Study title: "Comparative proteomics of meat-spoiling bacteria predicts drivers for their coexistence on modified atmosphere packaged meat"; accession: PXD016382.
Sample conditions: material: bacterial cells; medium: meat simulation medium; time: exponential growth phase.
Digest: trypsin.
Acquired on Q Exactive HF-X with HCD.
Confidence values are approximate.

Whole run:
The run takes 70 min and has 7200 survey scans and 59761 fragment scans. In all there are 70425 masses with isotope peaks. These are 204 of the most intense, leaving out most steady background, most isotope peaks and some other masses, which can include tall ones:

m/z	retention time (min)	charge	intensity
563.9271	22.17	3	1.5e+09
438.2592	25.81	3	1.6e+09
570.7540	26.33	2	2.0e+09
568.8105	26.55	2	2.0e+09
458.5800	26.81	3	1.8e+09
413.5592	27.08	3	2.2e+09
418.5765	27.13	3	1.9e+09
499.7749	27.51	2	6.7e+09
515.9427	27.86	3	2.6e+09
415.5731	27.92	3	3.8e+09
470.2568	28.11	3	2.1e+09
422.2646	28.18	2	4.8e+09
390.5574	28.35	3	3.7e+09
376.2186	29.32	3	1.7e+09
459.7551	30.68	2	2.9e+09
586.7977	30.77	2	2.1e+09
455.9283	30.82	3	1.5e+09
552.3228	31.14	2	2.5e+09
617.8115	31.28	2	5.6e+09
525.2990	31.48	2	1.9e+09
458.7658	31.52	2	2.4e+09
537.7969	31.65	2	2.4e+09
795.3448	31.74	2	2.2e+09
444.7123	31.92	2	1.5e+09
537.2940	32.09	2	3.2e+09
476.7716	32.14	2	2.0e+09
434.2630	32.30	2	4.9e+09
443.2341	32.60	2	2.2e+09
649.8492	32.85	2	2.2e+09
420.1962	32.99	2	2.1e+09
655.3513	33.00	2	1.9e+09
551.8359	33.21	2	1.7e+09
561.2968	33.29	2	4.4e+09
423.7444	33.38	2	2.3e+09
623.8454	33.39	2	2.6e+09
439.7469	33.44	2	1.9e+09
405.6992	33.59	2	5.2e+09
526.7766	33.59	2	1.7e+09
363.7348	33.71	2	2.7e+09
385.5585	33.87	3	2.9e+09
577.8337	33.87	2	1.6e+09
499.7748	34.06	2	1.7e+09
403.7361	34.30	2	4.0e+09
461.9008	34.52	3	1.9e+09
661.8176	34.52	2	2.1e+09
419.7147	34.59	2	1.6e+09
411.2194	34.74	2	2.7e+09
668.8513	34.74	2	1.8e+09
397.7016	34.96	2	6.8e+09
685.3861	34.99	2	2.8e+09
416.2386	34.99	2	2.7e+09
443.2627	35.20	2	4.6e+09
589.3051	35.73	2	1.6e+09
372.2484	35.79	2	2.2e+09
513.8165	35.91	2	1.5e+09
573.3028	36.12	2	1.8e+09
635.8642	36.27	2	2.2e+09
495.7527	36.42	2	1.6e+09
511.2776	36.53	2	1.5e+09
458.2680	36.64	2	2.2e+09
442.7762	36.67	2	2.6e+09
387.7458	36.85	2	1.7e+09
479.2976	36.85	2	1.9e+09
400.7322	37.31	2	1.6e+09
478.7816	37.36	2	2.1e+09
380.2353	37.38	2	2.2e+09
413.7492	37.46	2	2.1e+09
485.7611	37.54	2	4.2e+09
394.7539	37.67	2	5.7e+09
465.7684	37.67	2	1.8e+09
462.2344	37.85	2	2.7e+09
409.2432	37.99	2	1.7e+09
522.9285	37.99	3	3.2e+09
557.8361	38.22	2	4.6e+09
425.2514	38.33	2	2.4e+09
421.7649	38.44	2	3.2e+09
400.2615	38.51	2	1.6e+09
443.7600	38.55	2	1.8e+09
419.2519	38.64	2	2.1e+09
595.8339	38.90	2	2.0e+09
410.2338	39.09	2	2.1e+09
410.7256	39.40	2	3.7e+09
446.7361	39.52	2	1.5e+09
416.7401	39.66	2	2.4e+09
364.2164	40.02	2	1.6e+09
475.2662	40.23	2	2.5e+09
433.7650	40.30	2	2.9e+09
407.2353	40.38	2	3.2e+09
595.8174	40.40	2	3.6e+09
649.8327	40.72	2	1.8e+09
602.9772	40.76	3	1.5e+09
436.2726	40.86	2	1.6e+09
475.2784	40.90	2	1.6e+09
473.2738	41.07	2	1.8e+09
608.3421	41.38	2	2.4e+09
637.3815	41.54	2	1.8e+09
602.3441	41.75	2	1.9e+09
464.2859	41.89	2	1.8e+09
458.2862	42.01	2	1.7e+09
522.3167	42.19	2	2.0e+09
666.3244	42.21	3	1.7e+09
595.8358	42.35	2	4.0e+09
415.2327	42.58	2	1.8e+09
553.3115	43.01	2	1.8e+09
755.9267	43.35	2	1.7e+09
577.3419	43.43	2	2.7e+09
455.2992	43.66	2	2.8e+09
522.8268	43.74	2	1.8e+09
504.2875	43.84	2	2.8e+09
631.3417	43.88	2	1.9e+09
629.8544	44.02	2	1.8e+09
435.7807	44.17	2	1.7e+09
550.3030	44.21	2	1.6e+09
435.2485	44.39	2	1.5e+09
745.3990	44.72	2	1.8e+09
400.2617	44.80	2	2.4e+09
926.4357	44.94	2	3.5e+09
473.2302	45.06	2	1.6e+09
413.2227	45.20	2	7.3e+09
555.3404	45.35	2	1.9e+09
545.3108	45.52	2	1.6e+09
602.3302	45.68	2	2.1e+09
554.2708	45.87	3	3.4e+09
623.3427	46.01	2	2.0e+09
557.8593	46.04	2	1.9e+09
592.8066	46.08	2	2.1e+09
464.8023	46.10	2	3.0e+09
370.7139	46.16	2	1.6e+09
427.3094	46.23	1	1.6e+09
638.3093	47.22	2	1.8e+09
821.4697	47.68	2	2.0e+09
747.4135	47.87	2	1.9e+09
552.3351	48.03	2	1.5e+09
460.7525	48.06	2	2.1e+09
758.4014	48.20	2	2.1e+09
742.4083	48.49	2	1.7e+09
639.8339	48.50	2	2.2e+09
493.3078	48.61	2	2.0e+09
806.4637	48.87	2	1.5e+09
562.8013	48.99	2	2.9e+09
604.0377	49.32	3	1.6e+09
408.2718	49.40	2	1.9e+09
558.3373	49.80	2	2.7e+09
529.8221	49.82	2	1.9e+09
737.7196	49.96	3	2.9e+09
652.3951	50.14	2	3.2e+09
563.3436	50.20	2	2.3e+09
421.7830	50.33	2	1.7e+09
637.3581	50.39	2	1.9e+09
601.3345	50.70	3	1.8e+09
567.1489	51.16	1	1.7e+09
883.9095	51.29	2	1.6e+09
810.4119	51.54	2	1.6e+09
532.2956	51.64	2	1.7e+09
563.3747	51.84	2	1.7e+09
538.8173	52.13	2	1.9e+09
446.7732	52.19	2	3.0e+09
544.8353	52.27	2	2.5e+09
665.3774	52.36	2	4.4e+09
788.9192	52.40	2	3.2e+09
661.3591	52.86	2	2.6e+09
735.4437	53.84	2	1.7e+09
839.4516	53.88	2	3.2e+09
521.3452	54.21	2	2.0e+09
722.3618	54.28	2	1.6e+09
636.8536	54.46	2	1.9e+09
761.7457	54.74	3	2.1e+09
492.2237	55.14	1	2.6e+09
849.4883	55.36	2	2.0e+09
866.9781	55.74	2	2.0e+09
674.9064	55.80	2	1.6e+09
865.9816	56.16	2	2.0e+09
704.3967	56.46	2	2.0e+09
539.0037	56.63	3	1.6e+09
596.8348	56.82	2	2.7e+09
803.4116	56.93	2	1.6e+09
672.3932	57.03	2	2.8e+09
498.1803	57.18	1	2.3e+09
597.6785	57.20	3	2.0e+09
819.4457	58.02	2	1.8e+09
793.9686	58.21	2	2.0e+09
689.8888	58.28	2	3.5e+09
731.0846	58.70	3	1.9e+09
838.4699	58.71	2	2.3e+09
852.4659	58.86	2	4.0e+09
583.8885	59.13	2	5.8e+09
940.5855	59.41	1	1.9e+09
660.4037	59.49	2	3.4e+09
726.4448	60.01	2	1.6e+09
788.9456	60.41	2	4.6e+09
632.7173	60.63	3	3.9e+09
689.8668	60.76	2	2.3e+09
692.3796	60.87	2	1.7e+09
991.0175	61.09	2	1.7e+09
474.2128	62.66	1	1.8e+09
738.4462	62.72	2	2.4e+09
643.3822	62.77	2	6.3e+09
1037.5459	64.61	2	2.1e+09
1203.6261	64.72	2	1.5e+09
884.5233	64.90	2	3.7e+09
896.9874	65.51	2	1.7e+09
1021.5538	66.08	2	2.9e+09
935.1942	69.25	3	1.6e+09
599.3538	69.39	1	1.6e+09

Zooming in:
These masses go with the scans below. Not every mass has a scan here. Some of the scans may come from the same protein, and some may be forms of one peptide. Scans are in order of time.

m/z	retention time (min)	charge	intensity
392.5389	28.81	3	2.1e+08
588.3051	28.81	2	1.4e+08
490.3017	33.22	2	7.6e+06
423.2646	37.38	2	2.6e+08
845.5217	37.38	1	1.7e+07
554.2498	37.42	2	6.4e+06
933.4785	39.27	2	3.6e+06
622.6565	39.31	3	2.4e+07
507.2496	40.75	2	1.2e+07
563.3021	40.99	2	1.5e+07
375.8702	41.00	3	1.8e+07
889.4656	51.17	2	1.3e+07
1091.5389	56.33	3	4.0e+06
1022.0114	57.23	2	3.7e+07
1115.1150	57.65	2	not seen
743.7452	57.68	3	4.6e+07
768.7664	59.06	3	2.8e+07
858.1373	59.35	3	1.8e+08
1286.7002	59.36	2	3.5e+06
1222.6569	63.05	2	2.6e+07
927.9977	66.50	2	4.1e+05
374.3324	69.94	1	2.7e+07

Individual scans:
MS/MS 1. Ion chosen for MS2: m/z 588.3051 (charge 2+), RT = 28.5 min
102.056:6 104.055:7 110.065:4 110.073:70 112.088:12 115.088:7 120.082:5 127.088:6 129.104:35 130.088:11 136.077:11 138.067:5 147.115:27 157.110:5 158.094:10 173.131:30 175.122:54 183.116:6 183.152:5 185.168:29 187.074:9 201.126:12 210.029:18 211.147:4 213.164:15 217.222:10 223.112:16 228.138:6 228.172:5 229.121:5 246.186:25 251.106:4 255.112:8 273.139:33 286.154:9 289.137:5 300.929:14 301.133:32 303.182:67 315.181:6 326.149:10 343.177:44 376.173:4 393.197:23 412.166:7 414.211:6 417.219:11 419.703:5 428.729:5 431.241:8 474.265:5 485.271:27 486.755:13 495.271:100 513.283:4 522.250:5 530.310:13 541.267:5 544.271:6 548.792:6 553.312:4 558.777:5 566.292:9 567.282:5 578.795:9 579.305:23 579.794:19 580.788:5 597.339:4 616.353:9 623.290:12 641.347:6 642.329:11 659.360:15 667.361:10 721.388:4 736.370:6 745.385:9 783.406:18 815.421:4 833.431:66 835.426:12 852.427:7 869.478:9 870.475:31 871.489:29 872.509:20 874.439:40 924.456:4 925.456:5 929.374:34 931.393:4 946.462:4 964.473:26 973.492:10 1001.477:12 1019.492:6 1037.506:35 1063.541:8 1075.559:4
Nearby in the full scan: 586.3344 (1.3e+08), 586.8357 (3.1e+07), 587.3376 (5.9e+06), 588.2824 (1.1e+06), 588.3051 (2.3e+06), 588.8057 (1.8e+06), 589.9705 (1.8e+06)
Rank 1: ADRPITESMR
Confidence: 99%
Protein: CTP synthase (pyrG, A0A1D2JY35)
Ions assigned: 175.12 (y1), 393.20 (y3), 623.29 (y5), 736.37 (y6), 833.43 (y7), 417.22 (y7^2), 495.27 (y8^2), 187.07 (b2), 343.18 (b3), 553.31 (b5), 783.41 (b7), 1001.48 (b9), 157.11 (y1-18), 158.09 (y1-17), 289.14 (y2-17), 376.17 (y3-17), 815.42 (y7-18), 486.76 (y8-17^2), 544.27 (y9-17^2), 326.15 (b3-17), 852.43 (b8-18), 315.18 (a3), 973.49 (a9), 579.31 (prec-18^2), 579.79 (prec-17^2), 102.06 (E immonium), 104.06 (M immonium), 112.09 (R-17 immonium)

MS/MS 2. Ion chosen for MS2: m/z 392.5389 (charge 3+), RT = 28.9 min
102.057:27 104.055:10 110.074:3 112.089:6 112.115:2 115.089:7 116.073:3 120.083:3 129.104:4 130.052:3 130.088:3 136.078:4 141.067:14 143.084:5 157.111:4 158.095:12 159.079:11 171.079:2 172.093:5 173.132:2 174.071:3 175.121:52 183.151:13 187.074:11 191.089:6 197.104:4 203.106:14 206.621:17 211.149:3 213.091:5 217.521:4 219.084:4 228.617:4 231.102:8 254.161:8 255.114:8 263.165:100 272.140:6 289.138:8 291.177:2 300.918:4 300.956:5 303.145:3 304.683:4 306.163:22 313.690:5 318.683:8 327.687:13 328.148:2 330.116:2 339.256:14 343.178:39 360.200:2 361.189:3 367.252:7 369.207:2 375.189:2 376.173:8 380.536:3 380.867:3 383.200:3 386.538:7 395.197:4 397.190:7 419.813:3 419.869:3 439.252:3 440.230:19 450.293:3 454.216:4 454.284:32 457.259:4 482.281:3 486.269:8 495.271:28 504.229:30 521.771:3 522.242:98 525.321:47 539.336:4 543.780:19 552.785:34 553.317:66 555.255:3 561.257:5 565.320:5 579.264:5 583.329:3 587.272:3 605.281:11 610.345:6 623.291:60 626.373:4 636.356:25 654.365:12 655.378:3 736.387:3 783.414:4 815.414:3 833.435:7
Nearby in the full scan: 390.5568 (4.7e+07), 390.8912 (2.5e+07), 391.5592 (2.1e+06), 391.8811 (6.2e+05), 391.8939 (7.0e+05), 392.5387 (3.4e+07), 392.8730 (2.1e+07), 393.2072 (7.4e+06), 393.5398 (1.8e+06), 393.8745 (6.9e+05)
The same neutral mass as scan 1, in a different charge state and at about the same time. The peaks in common include scan 1's b2, b3, b5, b7, y1, y5, y7 and y8^2.
Rank 1: ADRPITESMR
Confidence: 99%
Protein: CTP synthase (pyrG, A0A1D2JY35)
Ions assigned: 175.12 (y1), 306.16 (y2), 197.10 (y3^2), 522.24 (y4), 623.29 (y5), 833.44 (y7), 495.27 (y8^2), 552.79 (y9^2), 187.07 (b2), 343.18 (b3), 172.09 (b3^2), 440.23 (b4), 553.32 (b5), 654.37 (b6), 327.69 (b6^2), 783.41 (b7), 157.11 (y1-18), 158.10 (y1-17), 289.14 (y2-17), 375.19 (y3-18), 376.17 (y3-17), 504.23 (y4-18), 605.28 (y5-18), 303.15 (y5-18^2), 815.41 (y7-18), 486.27 (y8-18^2), 543.78 (y9-18^2), 636.36 (b6-18), 318.68 (b6-18^2), 383.20 (b7-18^2), 159.08 (a2), 525.32 (a5), 626.37 (a6), 386.54 (prec-18^3), 191.09 (internal SM-28), 203.11 (internal TE-28), 213.09 (internal TE-18), 219.08 (internal SM), 231.10 (internal TE), 272.14 (internal DR), 367.25 (internal RPI), 482.28 (internal DRPI), 102.06 (E immonium), 104.06 (M immonium), 112.09 (R-17 immonium)

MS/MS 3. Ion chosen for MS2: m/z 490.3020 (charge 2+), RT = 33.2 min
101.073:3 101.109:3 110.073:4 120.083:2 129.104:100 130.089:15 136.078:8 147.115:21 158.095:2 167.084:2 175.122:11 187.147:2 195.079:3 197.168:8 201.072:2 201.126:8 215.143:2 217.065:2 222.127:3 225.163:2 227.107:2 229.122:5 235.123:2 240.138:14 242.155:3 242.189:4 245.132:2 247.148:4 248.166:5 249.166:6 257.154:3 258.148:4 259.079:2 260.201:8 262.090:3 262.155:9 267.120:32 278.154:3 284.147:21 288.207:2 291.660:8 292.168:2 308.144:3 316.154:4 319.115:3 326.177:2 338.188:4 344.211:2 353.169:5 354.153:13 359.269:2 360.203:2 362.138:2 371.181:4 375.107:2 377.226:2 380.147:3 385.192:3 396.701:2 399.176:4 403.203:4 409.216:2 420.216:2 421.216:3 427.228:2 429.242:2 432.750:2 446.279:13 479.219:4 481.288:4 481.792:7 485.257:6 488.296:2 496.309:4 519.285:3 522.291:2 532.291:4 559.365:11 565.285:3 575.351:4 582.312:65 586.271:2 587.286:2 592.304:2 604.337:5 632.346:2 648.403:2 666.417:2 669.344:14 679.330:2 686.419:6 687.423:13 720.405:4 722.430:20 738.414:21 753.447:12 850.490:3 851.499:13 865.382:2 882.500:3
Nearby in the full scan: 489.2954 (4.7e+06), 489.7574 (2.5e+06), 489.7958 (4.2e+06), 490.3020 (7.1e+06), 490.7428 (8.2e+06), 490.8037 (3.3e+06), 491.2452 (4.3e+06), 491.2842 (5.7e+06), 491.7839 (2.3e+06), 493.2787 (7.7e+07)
Rank 1: KIYSEVLK
Confidence: 99%
Protein: CTP synthase (pyrG, A0A1D2JY35)
Ions assigned: 147.12 (y1), 260.20 (y2), 359.27 (y3), 575.35 (y5), 738.41 (y6), 851.50 (y7), 242.19 (b2), 720.41 (b6), 129.10 (y1-18), 130.09 (y1-17), 225.16 (b2-17), 101.11 (a1), 481.79 (prec-17^2), 136.08 (Y immonium)

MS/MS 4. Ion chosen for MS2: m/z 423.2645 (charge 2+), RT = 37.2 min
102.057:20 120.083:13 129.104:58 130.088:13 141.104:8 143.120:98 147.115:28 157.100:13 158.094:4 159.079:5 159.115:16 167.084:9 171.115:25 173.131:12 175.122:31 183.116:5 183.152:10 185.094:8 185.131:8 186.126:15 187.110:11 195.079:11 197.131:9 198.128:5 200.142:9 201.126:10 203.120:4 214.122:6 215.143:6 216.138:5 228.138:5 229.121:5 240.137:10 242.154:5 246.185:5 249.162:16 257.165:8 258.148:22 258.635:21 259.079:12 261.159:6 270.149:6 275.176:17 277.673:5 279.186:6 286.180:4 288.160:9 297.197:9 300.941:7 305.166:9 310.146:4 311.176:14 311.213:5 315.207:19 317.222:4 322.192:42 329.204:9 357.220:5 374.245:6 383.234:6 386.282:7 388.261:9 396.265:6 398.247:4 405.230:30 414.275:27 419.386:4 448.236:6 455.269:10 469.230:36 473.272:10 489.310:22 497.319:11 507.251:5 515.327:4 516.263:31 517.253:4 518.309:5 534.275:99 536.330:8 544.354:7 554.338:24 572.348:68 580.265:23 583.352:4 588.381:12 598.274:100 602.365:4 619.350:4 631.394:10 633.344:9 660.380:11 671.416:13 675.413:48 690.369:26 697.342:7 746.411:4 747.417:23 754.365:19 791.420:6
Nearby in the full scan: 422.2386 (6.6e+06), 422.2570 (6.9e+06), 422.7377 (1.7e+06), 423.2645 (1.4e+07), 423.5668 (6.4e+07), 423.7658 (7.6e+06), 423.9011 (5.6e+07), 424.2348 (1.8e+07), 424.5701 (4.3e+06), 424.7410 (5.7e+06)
Rank 1: GLSVTIQK
Confidence: 99%
Protein: CTP synthase (pyrG, A0A1D2JY35)
Ions assigned: 147.12 (y1), 275.18 (y2), 388.26 (y3), 489.31 (y4), 588.38 (y5), 675.41 (y6), 171.12 (b2), 258.15 (b3), 357.22 (b4), 129.10 (y1-18), 130.09 (y1-17), 257.17 (y2-18), 286.18 (y5-17^2), 329.20 (y6-18^2), 240.14 (b3-18), 143.12 (a2), 270.15 (internal SVT-18), 288.16 (internal SVT)
Probable second peptide in the scan: KSVVTGVEM(ox)FR, charge 3, m/z 423.57; its peaks: 175.12 (y1), 216.14 (b2), 315.21 (b3), 322.19 (y2), 414.28 (b4), 469.23 (y3), 515.33 (b5), 572.35 (b6), 598.27 (y4), 671.42 (b7), 697.34 (y5), 754.37 (y6)

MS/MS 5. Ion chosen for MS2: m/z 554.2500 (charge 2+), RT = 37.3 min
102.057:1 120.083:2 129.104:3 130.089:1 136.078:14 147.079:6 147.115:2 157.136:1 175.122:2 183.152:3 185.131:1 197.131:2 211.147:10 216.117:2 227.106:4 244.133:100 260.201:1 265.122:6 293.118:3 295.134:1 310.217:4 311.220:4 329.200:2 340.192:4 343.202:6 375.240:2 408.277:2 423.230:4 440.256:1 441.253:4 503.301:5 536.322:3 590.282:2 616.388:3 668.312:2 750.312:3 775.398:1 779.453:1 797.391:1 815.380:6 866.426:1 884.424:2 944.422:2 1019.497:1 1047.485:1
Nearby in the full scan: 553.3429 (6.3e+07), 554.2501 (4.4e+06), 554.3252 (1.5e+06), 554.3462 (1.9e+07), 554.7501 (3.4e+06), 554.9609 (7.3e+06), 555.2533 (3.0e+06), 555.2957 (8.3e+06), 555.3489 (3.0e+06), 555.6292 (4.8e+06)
Rank 1: YEFNN(deam)TYR
Confidence: 35%
Close rivals: YEFN(deam)NTYR, probability 30%
Protein: CTP synthase (pyrG, A0A1D2JY35), if the peptide is right
Ions assigned (top candidate): 175.12 (y1), 668.31 (y5), 815.38 (y6), 944.42 (y7), 293.12 (b2), 265.12 (a2), 102.06 (E immonium), 120.08 (F immonium), 136.08 (Y immonium)

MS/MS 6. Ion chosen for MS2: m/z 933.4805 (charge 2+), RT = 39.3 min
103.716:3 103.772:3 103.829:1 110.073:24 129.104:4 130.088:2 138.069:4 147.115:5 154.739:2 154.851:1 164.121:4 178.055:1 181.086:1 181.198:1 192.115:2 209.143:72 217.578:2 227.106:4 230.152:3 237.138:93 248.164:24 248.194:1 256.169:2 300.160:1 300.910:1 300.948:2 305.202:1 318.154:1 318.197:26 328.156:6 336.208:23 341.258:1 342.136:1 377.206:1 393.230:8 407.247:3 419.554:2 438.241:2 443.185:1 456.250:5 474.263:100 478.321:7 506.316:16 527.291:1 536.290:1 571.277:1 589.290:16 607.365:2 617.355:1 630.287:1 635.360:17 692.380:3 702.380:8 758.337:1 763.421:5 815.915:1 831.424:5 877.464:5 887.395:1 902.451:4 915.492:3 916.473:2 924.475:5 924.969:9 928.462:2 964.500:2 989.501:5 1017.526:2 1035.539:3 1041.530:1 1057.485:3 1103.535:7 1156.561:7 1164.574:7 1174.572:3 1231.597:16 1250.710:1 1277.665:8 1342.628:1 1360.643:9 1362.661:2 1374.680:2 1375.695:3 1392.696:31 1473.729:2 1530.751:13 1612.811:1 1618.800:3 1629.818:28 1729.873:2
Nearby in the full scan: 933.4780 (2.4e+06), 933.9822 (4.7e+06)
Rank 1: HVVGLEGANSAEIDPETK
Confidence: 99%
Protein: CTP synthase (pyrG, A0A1D2JY35)
Ions assigned: 147.12 (y1), 248.16 (y2), 377.21 (y3), 474.26 (y4), 589.29 (y5), 702.38 (y6), 831.42 (y7), 989.50 (y9), 1103.54 (y10), 1174.57 (y11), 1231.60 (y12), 1360.64 (y13), 1473.73 (y14), 1530.75 (y15), 1629.82 (y16), 237.14 (b2), 336.21 (b3), 393.23 (b4), 506.32 (b5), 635.36 (b6), 692.38 (b7), 763.42 (b8), 877.46 (b9), 964.50 (b10), 1035.54 (b11), 1164.57 (b12), 1277.67 (b13), 1392.70 (b14), 1618.80 (b16), 129.10 (y1-18), 130.09 (y1-17), 230.15 (y2-18), 456.25 (y4-18), 571.28 (y5-18), 1156.56 (y11-18), 1342.63 (y13-18), 318.20 (b3-18), 617.36 (b6-18), 1017.53 (b11-18), 1374.68 (b14-18), 209.14 (a2), 478.32 (a5), 607.37 (a6), 924.48 (prec-18^2), 924.97 (prec-17^2), 227.11 (internal PE), 256.17 (internal VVG), 300.16 (internal GLE), 328.16 (internal PET), 342.14 (internal DPE), 443.19 (internal DPET), 110.07 (H immonium)

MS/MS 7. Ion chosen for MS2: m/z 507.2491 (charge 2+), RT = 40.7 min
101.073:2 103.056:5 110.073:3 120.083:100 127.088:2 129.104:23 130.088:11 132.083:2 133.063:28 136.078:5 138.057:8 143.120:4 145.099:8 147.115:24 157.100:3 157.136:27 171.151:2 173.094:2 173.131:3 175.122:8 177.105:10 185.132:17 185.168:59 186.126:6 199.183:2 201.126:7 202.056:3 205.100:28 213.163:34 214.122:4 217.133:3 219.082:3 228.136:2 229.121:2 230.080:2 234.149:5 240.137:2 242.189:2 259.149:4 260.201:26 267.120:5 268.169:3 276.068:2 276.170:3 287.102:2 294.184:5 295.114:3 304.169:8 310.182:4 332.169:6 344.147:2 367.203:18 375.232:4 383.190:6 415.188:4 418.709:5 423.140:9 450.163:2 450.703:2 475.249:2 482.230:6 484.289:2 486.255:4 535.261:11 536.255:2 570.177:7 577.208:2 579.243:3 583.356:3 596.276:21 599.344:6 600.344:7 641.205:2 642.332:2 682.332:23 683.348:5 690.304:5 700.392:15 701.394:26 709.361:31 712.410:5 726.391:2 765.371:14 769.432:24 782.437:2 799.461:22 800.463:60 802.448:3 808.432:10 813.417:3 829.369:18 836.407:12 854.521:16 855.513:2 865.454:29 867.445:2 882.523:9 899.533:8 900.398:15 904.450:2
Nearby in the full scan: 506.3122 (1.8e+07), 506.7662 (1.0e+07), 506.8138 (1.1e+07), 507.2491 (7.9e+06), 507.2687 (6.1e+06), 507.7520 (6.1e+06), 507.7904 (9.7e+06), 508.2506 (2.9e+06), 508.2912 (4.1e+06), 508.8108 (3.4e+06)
Rank 1: LAM(ox)FC(cam)DIK
Confidence: 99%
Protein: CTP synthase (pyrG, A0A1D2JY35)
Ions assigned: 147.12 (y1), 260.20 (y2), 375.23 (y3), 535.26 (y4), 682.33 (y5), 829.37 (y6), 415.19 (y6^2), 450.70 (y7^2), 185.13 (b2), 332.17 (b3), 129.10 (y1-18), 130.09 (y1-17), 242.19 (y2-18), 765.37 (y6-64), 383.19 (y6-64^2), 836.41 (y7-64), 418.71 (y7-64^2), 268.17 (b3-64), 690.30 (b6-64), 157.14 (a2), 304.17 (a3), 475.25 (prec-64^2), 423.14 (internal FC(cam)D), 570.18 (internal M(ox)FC(cam)D), 120.08 (F immonium)
Probable second peptide in the scan: FGVINDGYK, charge 2, m/z 506.77; its peaks: 205.10 (b2), 310.18 (y2), 367.20 (y3), 482.23 (y4), 596.28 (y5), 709.36 (y6), 808.43 (y7), 865.45 (y8)

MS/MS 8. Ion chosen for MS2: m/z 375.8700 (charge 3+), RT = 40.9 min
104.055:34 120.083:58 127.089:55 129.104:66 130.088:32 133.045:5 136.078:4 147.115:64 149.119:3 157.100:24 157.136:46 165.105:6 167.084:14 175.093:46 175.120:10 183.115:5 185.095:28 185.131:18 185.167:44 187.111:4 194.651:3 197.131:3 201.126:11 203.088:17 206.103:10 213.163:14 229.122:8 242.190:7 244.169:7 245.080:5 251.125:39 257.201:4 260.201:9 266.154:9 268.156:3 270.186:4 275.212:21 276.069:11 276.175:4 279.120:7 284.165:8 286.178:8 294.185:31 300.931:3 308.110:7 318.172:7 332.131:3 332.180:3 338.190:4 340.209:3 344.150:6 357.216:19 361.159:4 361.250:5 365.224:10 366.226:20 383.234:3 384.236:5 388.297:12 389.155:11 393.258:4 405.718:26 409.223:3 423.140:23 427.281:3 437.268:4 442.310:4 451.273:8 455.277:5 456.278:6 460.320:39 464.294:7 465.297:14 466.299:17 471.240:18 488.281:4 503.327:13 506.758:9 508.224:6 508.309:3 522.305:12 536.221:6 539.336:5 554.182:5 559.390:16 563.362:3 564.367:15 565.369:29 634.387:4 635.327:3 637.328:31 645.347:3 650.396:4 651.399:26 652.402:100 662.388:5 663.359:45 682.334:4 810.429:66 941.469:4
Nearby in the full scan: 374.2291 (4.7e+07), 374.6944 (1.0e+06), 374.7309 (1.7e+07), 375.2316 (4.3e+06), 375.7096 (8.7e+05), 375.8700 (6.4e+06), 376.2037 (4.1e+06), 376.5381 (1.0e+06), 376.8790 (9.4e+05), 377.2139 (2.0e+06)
Relative to scan 7, the neutral mass is about 112.10 Da heavier. Shared peaks include that scan's b2 and y1. Moved by the same mass, divided by the ion's charge: scan 7's y6 to 941.47 (y7 here), y6^2 to 471.24 (y7^2 here), y7^2 to 506.76 (y8^2 here).
Rank 1: LAMFC(cam)DIKK
Confidence: 99%
Protein: CTP synthase (pyrG, A0A1D2JY35)
Ions assigned: 147.12 (y1), 275.21 (y2), 388.30 (y3), 194.65 (y3^2), 503.33 (y4), 663.36 (y5), 332.18 (y5^2), 810.43 (y6), 405.72 (y6^2), 941.47 (y7), 471.24 (y7^2), 506.76 (y8^2), 185.13 (b2), 129.10 (y1-18), 130.09 (y1-17), 257.20 (y2-18), 645.35 (y5-18), 157.14 (a2), 357.22 (internal DIK), 389.16 (internal C(cam)DI), 423.14 (internal FC(cam)D), 536.22 (internal FC(cam)DI), 554.18 (internal MFC(cam)D), 104.06 (M immonium), 120.08 (F immonium), 133.05 (C(cam) immonium)

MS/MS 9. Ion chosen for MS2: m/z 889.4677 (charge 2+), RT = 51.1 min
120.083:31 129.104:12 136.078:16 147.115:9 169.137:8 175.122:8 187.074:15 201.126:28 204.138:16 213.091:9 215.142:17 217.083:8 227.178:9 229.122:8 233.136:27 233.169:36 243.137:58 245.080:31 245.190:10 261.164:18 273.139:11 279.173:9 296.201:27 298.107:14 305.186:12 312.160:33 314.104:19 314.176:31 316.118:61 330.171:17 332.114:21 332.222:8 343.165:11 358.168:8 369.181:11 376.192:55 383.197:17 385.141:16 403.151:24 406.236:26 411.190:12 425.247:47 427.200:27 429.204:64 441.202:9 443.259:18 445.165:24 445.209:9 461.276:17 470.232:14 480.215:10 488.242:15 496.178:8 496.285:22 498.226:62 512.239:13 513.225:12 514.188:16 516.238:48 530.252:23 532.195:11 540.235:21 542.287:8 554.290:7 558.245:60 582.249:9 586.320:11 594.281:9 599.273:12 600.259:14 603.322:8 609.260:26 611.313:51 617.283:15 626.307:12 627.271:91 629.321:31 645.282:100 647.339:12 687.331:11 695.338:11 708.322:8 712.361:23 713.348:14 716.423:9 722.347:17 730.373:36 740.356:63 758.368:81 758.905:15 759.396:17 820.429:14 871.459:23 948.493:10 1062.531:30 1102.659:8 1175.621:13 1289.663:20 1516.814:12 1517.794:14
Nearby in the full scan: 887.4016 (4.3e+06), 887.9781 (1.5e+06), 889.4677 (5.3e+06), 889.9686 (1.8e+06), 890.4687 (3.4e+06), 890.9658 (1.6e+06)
Rank 1: FIDINLNQNSNVTTGK
Confidence: 90%
Protein: CTP synthase (pyrG, A0A1D2JY35)
Ions assigned: 147.12 (y1), 204.14 (y2), 305.19 (y3), 406.24 (y4), 820.43 (y8), 948.49 (y9), 1062.53 (y10), 1175.62 (y11), 1289.66 (y12), 759.40 (y14^2), 261.16 (b2), 376.19 (b3), 603.32 (b5), 129.10 (y1-18), 233.17 (a2), 120.08 (F immonium)

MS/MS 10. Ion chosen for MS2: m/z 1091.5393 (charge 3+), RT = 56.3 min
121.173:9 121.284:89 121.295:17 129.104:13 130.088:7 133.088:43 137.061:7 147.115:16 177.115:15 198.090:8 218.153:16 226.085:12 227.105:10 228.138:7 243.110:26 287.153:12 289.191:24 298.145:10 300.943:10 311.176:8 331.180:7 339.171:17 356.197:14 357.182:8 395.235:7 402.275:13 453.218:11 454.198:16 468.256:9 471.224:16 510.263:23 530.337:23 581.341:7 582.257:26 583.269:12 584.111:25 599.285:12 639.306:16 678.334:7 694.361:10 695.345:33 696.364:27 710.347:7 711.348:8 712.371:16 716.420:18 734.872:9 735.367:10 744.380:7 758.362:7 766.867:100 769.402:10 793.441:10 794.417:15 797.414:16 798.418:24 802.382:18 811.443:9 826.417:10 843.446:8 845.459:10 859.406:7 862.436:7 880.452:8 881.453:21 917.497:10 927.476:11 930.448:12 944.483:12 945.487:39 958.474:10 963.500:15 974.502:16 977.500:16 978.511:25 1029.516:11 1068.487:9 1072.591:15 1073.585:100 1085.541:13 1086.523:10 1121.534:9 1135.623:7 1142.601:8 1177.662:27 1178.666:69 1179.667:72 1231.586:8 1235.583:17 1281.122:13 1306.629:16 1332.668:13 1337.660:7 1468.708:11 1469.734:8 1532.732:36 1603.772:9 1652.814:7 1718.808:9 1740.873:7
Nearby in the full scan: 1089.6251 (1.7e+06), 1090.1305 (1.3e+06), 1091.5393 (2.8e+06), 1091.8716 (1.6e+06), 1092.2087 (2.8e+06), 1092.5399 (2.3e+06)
Rank 1: QNLDQIVC(cam)DKLNIDAPEANM(ox)EEWGALAAK
Confidence: 99%
Protein: CTP synthase (pyrG, A0A1D2JY35)
Ions assigned: 147.12 (y1), 218.15 (y2), 289.19 (y3), 402.28 (y4), 530.34 (y6), 716.42 (y7), 845.46 (y8), 974.50 (y9), 1121.53 (y10), 1235.58 (y11), 1306.63 (y12), 1532.73 (y14), 766.87 (y14^2), 1603.77 (y15), 802.38 (y15^2), 1718.81 (y16), 1231.59 (y22^2), 1281.12 (y23^2), 1337.66 (y24^2), 243.11 (b2), 356.20 (b3), 471.22 (b4), 599.29 (b5), 712.37 (b6), 811.44 (b7), 1740.87 (b15), 129.10 (y1-18), 130.09 (y1-17), 758.36 (y14-17^2), 226.09 (b2-17), 339.17 (b3-17), 453.22 (b4-18), 454.20 (b4-17), 582.26 (b5-17), 694.36 (b6-18), 695.35 (b6-17), 793.44 (b7-18), 794.42 (b7-17), 1068.49 (b9-18), 769.40 (b13-17^2), 1652.81 (b14-17), 826.42 (b14-18^2), 862.44 (b15-17^2), 1085.54 (prec-18^3), 298.15 (internal APE), 357.18 (internal LDQ)

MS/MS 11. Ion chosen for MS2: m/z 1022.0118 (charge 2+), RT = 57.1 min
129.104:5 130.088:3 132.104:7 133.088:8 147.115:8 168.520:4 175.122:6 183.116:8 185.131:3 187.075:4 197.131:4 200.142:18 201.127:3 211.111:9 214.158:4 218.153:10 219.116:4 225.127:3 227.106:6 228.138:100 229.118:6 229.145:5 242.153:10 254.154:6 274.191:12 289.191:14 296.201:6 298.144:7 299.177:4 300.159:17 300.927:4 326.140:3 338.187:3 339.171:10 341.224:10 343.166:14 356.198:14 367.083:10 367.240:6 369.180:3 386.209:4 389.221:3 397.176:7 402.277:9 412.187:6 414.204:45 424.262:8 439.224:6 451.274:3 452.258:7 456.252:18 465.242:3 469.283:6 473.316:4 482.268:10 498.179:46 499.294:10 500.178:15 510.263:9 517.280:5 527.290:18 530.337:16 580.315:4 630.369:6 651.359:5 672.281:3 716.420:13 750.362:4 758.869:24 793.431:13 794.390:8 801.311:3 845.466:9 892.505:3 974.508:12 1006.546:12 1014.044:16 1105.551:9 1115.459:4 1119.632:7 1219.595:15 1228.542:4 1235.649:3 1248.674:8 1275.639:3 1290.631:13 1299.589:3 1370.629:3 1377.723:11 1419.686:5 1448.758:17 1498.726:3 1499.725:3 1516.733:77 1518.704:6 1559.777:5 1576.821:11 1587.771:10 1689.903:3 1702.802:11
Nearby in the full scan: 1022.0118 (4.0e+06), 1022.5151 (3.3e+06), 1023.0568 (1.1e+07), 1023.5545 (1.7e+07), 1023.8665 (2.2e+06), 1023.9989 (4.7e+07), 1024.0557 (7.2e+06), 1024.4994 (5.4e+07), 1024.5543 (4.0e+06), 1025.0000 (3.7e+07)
Against scan 10, this peptide measures about 1229.59 Da lighter. Recurring here: scan 10's y1, y2, y3, y4, y6, y7, y8 and y9.
Rank 1: LNIDAPEANMEEWGALAAK
Confidence: 99%
Protein: CTP synthase (pyrG, A0A1D2JY35)
Ions assigned: 147.12 (y1), 218.15 (y2), 289.19 (y3), 402.28 (y4), 473.32 (y5), 530.34 (y6), 716.42 (y7), 845.47 (y8), 974.51 (y9), 1105.55 (y10), 1219.60 (y11), 1290.63 (y12), 1419.69 (y13), 1516.73 (y14), 758.87 (y14^2), 1587.77 (y15), 794.39 (y15^2), 1702.80 (y16), 228.14 (b2), 341.22 (b3), 456.25 (b4), 527.29 (b5), 129.10 (y1-18), 130.09 (y1-17), 201.13 (y2-17), 1498.73 (y14-18), 750.36 (y14-17^2), 211.11 (b2-17), 439.22 (b4-17), 510.26 (b5-17), 200.14 (a2), 499.29 (a5), 185.13 (internal AL), 187.08 (internal DA), 227.11 (internal PE), 242.15 (internal GAL), 298.14 (internal APE), 300.16 (internal IDA), 343.17 (internal NID), 369.18 (internal APEA), 412.19 (internal PEAN), 414.20 (internal NIDA), 1499.73 (y14-18 isotope)

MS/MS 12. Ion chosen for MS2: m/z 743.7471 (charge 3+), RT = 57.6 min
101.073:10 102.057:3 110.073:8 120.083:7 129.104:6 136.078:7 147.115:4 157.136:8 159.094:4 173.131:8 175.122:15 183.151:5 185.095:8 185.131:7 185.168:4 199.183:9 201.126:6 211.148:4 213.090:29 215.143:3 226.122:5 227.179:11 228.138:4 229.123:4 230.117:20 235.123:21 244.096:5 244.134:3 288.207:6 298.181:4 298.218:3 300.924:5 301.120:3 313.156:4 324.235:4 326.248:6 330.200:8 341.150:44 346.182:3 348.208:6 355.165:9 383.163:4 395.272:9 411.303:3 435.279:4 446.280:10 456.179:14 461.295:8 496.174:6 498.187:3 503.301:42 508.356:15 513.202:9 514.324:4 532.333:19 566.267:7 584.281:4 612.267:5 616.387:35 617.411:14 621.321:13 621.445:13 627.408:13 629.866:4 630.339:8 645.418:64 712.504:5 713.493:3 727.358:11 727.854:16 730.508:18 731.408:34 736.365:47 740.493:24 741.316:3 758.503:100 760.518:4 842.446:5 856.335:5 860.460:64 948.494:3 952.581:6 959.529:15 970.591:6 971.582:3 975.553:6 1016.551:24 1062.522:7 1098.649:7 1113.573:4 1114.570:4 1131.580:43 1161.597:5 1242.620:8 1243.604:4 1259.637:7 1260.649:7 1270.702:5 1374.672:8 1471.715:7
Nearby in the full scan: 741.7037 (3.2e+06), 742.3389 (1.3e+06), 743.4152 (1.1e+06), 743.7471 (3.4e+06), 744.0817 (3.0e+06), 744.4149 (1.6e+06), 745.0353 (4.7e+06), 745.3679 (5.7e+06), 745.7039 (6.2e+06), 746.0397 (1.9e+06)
Rank 1: HPIIALLPDQN(deam)GVEDLGGTLR
Confidence: 99%
Protein: CTP synthase (pyrG, A0A1D2JY35)
Ions assigned: 175.12 (y1), 288.21 (y2), 446.28 (y4), 503.30 (y5), 616.39 (y6), 731.41 (y7), 860.46 (y8), 959.53 (y9), 1016.55 (y10), 1131.58 (y11), 1259.64 (y12), 1374.67 (y13), 1471.72 (y14), 736.37 (y14^2), 235.12 (b2), 348.21 (b3), 461.30 (b4), 532.33 (b5), 645.42 (b6), 758.50 (b7), 970.59 (b9), 1098.65 (b10), 1270.70 (b12), 842.45 (y8-18), 1113.57 (y11-18), 1242.62 (y12-17), 621.32 (y12-18^2), 727.36 (y14-18^2), 727.85 (y14-17^2), 330.20 (b3-18), 514.32 (b5-18), 627.41 (b6-18), 740.49 (b7-18), 952.58 (b9-18), 730.51 (a7), 157.14 (internal IA-28), 183.15 (internal PI-28), 185.10 (internal PD-28), 185.13 (internal IA), 199.18 (internal II-28), 201.13 (internal VE-28), 211.15 (internal PI), 213.09 (internal PD), 215.14 (internal TL), 227.18 (internal II), 228.14 (internal LGG), 229.12 (internal VE), 244.10 (internal DQ), 298.22 (internal IIA), 301.12 (internal QN(deam)G), 324.24 (internal PII), 341.15 (internal PDQ), 395.27 (internal PIIA), 411.30 (internal IIAL), 456.18 (internal PDQN(deam)), 508.36 (internal PIIAL), 513.20 (internal PDQN(deam)G), 612.27 (internal PDQN(deam)GV), 621.45 (internal PIIALL), 101.07 (Q immonium), 102.06 (E immonium), 110.07 (H immonium), 1114.57 (y11-18 isotope), 1260.65 (y12 isotope)

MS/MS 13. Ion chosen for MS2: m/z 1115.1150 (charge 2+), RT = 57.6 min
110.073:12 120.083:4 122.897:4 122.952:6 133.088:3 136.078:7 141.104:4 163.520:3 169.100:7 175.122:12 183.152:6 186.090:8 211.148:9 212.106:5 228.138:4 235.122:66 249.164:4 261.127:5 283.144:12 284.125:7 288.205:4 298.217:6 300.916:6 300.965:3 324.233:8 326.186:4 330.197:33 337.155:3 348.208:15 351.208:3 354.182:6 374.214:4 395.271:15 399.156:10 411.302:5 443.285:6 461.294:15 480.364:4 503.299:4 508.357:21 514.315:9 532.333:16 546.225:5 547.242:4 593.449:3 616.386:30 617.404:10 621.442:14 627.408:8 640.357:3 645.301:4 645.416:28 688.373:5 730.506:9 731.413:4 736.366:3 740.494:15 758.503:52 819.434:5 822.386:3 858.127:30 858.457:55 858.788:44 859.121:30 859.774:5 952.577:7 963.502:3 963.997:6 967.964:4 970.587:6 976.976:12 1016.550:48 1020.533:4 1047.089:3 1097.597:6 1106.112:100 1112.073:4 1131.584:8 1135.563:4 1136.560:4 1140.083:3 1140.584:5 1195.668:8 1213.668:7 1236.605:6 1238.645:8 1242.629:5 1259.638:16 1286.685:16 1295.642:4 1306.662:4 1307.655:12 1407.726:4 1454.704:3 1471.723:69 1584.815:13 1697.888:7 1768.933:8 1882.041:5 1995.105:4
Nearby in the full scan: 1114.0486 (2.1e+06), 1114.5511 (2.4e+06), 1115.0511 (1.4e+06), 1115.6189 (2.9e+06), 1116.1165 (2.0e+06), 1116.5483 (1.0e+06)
Same neutral mass as scan 12, in a different charge state and at about the same time. Shared peaks include that scan's y5, y6, y7, y10, y11, y12, y14 and y14^2.
Rank 1: HPIIALLPDQN(deam)GVEDLGGTLR
Confidence: 99%
Protein: CTP synthase (pyrG, A0A1D2JY35)
Ions assigned: 175.12 (y1), 288.21 (y2), 503.30 (y5), 616.39 (y6), 731.41 (y7), 1016.55 (y10), 1131.58 (y11), 1259.64 (y12), 1471.72 (y14), 736.37 (y14^2), 1584.82 (y15), 1697.89 (y16), 1768.93 (y17), 1995.11 (y19), 235.12 (b2), 348.21 (b3), 461.29 (b4), 532.33 (b5), 645.42 (b6), 758.50 (b7), 970.59 (b9), 1213.67 (b11), 1454.70 (y14-17), 330.20 (b3-18), 443.29 (b4-18), 627.41 (b6-18), 740.49 (b7-18), 952.58 (b9-18), 1195.67 (b11-18), 730.51 (a7), 1106.11 (prec-18^2), 183.15 (internal PI-28), 211.15 (internal PI), 228.14 (internal LGG), 298.22 (internal IIA), 324.23 (internal PII), 395.27 (internal PIIA), 411.30 (internal IIAL), 508.36 (internal PIIAL), 621.44 (internal PIIALL), 110.07 (H immonium)

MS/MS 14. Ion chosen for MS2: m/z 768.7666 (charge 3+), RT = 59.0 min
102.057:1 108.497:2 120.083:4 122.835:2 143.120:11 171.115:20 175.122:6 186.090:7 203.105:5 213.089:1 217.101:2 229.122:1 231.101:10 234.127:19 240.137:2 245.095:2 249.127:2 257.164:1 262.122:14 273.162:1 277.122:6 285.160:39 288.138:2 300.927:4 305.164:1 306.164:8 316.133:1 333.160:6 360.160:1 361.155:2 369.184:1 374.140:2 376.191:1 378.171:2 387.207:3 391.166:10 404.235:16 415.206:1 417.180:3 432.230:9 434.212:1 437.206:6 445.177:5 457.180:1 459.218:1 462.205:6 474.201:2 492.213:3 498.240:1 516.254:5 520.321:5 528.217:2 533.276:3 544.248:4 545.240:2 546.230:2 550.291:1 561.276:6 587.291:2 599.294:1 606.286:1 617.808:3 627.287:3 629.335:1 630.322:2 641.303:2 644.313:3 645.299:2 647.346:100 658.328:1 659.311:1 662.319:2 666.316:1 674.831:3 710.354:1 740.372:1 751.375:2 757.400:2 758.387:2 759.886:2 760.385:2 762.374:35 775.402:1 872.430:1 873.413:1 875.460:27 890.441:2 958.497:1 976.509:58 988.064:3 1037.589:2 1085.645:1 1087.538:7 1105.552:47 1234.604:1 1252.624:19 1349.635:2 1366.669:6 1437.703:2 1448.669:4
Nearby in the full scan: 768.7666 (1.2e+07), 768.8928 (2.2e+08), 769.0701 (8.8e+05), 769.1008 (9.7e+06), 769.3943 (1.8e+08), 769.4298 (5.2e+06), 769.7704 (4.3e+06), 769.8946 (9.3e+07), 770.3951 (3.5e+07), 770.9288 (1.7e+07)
Rank 1: TEVGSENILYLHTTLIPYIK
Confidence: 60%
Protein: CTP synthase (pyrG, A0A1D2JY35), if the peptide is right
Ions assigned: 520.32 (y4), 1085.65 (y9), 988.06 (y17^2), 1037.59 (y18^2), 231.10 (b2), 213.09 (b2-18), 369.18 (b4-18), 203.11 (a2), 102.06 (E immonium)
Probable second peptide in the scan: VANFETLDPLMMR, charge 2, m/z 768.89; its peaks: 171.12 (b2), 175.12 (y1), 285.16 (b3), 306.16 (y2), 432.23 (b4), 437.21 (y3), 550.29 (y4), 561.28 (b5), 647.35 (y5), 662.32 (b6), 762.37 (y6), 875.46 (y7), 890.44 (b8), 976.51 (y8), 1105.55 (y9), 1252.62 (y10), 1366.67 (y11), 1437.70 (y12)

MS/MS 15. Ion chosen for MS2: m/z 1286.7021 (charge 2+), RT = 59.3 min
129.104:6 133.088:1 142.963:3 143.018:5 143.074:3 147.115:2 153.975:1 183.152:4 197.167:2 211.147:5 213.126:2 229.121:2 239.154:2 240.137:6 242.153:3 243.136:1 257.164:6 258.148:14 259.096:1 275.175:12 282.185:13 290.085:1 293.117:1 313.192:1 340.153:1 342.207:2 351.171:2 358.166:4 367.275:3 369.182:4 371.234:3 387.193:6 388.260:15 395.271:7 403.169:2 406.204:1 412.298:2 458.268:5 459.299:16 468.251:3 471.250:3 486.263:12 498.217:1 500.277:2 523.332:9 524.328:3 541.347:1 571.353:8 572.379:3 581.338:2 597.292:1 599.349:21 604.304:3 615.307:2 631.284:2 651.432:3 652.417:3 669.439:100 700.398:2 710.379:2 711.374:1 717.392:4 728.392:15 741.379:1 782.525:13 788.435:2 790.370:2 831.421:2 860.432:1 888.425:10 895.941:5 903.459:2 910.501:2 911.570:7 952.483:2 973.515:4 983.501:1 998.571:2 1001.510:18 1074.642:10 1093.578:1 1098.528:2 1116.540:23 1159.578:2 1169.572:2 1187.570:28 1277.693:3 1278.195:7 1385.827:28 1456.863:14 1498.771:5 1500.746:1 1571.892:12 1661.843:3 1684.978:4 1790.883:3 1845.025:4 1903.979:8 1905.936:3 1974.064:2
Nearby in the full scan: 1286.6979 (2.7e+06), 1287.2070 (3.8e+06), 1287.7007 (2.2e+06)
Rank 1: KEEVIEC(cam)IDAPTLYEIPLALQK
Confidence: 99%
Protein: CTP synthase (pyrG, A0A1D2JY35)
Ions assigned: 147.12 (y1), 275.18 (y2), 388.26 (y3), 459.30 (y4), 572.38 (y5), 669.44 (y6), 782.53 (y7), 911.57 (y8), 1074.64 (y9), 1385.83 (y12), 1456.86 (y13), 1571.89 (y14), 1684.98 (y15), 1845.03 (y16), 1974.06 (y17), 258.15 (b2), 387.19 (b3), 486.26 (b4), 599.35 (b5), 728.39 (b6), 888.43 (b7), 1001.51 (b8), 1116.54 (b9), 1187.57 (b10), 1498.77 (b13), 1661.84 (b14), 831.42 (b14^2), 1790.88 (b15), 895.94 (b15^2), 1903.98 (b16), 952.48 (b16^2), 129.10 (y1-18), 257.16 (y2-18), 371.23 (y3-17), 652.42 (y6-17), 240.14 (b2-18), 369.18 (b3-18), 468.25 (b4-18), 581.34 (b5-18), 710.38 (b6-18), 983.50 (b8-18), 1098.53 (b9-18), 1169.57 (b10-18), 741.38 (b13-17^2), 458.27 (a4), 571.35 (a5), 700.40 (a6), 860.43 (a7), 973.52 (a8), 1159.58 (a10), 1277.69 (prec-18^2), 1278.20 (prec-17^2), 183.15 (internal IP-28), 211.15 (internal IP), 229.12 (internal EV), 242.15 (internal LQ), 243.14 (internal IE), 259.10 (internal EE), 282.19 (internal PLA), 290.09 (internal EC(cam)), 293.12 (internal YE), 313.19 (internal ALQ), 340.15 (internal EEV-18), 342.21 (internal EVI), 358.17 (internal EEV), 395.27 (internal IPLA), 403.17 (internal IEC(cam)), 406.20 (internal LYE), 471.25 (internal EEVI), 523.33 (internal PLALQ), 604.30 (internal PTLYE), 717.39 (internal PTLYEI)

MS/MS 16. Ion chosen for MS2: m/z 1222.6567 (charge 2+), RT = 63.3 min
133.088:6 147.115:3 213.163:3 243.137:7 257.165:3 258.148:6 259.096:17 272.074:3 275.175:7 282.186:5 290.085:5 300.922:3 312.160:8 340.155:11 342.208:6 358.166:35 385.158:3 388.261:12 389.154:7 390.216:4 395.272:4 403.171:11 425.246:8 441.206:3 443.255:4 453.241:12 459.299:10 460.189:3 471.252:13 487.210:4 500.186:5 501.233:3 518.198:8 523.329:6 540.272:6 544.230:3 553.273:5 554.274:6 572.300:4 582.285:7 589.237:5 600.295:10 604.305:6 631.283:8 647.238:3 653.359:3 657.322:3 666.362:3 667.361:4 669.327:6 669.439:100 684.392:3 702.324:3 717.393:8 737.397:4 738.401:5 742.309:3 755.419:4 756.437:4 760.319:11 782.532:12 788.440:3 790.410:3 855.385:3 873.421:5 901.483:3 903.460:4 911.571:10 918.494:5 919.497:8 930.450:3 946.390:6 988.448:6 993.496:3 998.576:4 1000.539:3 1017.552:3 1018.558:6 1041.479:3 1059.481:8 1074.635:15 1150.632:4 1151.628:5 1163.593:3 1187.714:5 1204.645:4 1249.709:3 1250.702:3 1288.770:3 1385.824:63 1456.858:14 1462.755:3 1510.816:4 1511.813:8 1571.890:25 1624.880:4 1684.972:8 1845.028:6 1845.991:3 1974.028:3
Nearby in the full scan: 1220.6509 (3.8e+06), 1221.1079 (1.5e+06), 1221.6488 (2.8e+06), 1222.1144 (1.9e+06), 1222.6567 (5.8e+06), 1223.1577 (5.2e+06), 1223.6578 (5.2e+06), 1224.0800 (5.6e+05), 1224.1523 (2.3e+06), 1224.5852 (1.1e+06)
Compared with scan 15, the neutral mass is about 128.09 Da lighter. Recurring here: that scan's y6, y7, y8, y9, y12, y13, y14 and y15. Shifted by that mass: that scan's b3 to 259.10 (b2 here), b4 to 358.17 (b3 here), b5 to 471.25 (b4 here), b6 to 600.30 (b5 here), b8 to 873.42 (b7 here).
Rank 1: EEVIEC(cam)IDAPTLYEIPLALQK
Confidence: 99%
Protein: CTP synthase (pyrG, A0A1D2JY35)
Ions assigned: 147.12 (y1), 275.18 (y2), 388.26 (y3), 459.30 (y4), 669.44 (y6), 782.53 (y7), 911.57 (y8), 1074.64 (y9), 1187.71 (y10), 1288.77 (y11), 1385.82 (y12), 1456.86 (y13), 1571.89 (y14), 1684.97 (y15), 259.10 (b2), 358.17 (b3), 471.25 (b4), 600.30 (b5), 873.42 (b7), 988.45 (b8), 1059.48 (b9), 257.17 (y2-18), 258.15 (y2-17), 340.16 (b3-18), 453.24 (b4-18), 582.29 (b5-18), 1041.48 (b9-18), 443.26 (a4), 572.30 (a5), 213.16 (internal VI), 243.14 (internal IE), 272.07 (internal EC(cam)-18), 282.19 (internal PLA), 290.09 (internal EC(cam)), 342.21 (internal EVI), 385.16 (internal IEC(cam)-18), 389.15 (internal C(cam)ID), 395.27 (internal IPLA), 403.17 (internal IEC(cam)), 518.20 (internal EC(cam)ID), 523.33 (internal PLALQ), 604.31 (internal PTLYE), 717.39 (internal PTLYEI)

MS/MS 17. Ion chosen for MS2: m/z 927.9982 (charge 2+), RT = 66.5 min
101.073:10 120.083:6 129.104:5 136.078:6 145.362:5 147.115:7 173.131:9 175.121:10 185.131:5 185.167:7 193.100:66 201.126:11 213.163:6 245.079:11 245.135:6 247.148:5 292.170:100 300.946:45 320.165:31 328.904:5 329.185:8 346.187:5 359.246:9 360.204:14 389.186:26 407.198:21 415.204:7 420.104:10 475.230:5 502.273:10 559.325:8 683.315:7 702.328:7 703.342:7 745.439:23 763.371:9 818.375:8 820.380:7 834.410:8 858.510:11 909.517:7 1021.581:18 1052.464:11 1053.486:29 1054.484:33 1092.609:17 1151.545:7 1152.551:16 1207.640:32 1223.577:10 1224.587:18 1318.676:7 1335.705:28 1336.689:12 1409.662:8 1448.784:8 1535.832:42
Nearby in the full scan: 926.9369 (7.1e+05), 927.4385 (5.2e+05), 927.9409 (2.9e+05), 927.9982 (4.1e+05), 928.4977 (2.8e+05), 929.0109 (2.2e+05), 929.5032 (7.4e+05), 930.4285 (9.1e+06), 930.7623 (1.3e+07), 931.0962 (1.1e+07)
Rank 1: (cam)-YVSLQDAYLSVAEALR
Confidence: 70%
Protein: CTP synthase (pyrG, A0A1D2JY35), if the peptide is right
Ions assigned: 175.12 (y1), 359.25 (y3), 559.33 (y5), 745.44 (y7), 858.51 (y8), 1021.58 (y9), 1092.61 (y10), 1207.64 (y11), 1335.71 (y12), 1448.78 (y13), 1535.83 (y14), 320.17 (b2), 407.20 (b3), 763.37 (b6), 834.41 (b7), 1318.68 (y12-17), 389.19 (b3-18), 502.27 (b4-18), 193.10 (a1), 292.17 (a2), 173.13 (internal SL-28), 185.13 (internal AL), 201.13 (internal SL), 329.19 (internal SLQ), 101.07 (Q immonium), 136.08 (Y immonium)

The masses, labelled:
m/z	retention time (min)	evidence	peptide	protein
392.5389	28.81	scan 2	ADRPITESMR	pyrG
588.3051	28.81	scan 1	ADRPITESMR	pyrG
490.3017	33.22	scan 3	KIYSEVLK	pyrG
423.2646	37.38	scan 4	GLSVTIQK	pyrG
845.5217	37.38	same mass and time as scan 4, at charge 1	GLSVTIQK	pyrG
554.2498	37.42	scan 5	YEFNN(deam)TYR (only a guess)	pyrG, if the peptide is right
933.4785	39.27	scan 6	HVVGLEGANSAEIDPETK	pyrG
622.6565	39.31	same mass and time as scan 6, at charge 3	HVVGLEGANSAEIDPETK	pyrG
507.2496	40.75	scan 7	LAM(ox)FC(cam)DIK	pyrG
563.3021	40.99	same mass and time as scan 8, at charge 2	LAMFC(cam)DIKK	pyrG
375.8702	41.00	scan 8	LAMFC(cam)DIKK	pyrG
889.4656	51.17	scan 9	FIDINLNQNSNVTTGK	pyrG
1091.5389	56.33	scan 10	QNLDQIVC(cam)DKLNIDAPEANM(ox)EEWGALAAK	pyrG
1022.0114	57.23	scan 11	LNIDAPEANMEEWGALAAK	pyrG
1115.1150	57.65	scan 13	HPIIALLPDQN(deam)GVEDLGGTLR	pyrG
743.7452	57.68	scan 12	HPIIALLPDQN(deam)GVEDLGGTLR	pyrG
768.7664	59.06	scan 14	TEVGSENILYLHTTLIPYIK (uncertain)	pyrG, if the peptide is right
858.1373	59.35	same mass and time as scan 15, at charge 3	KEEVIEC(cam)IDAPTLYEIPLALQK	pyrG
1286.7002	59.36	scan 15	KEEVIEC(cam)IDAPTLYEIPLALQK	pyrG
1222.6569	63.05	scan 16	EEVIEC(cam)IDAPTLYEIPLALQK	pyrG
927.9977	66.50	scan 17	(cam)-YVSLQDAYLSVAEALR (uncertain)	pyrG, if the peptide is right
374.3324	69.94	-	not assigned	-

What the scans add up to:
- Scans 1, 2, 3, 4, 6, 7, 8, 9, 10, 11, 12, 13, 15 and 16: 12 peptides of CTP synthase (pyrG, A0A1D2JY35). These scans cover residues 32-39, 78-100, 213-222, 225-283 and 394-432 of its 533 residues. Scans 5, 14 and 17 may belong here too.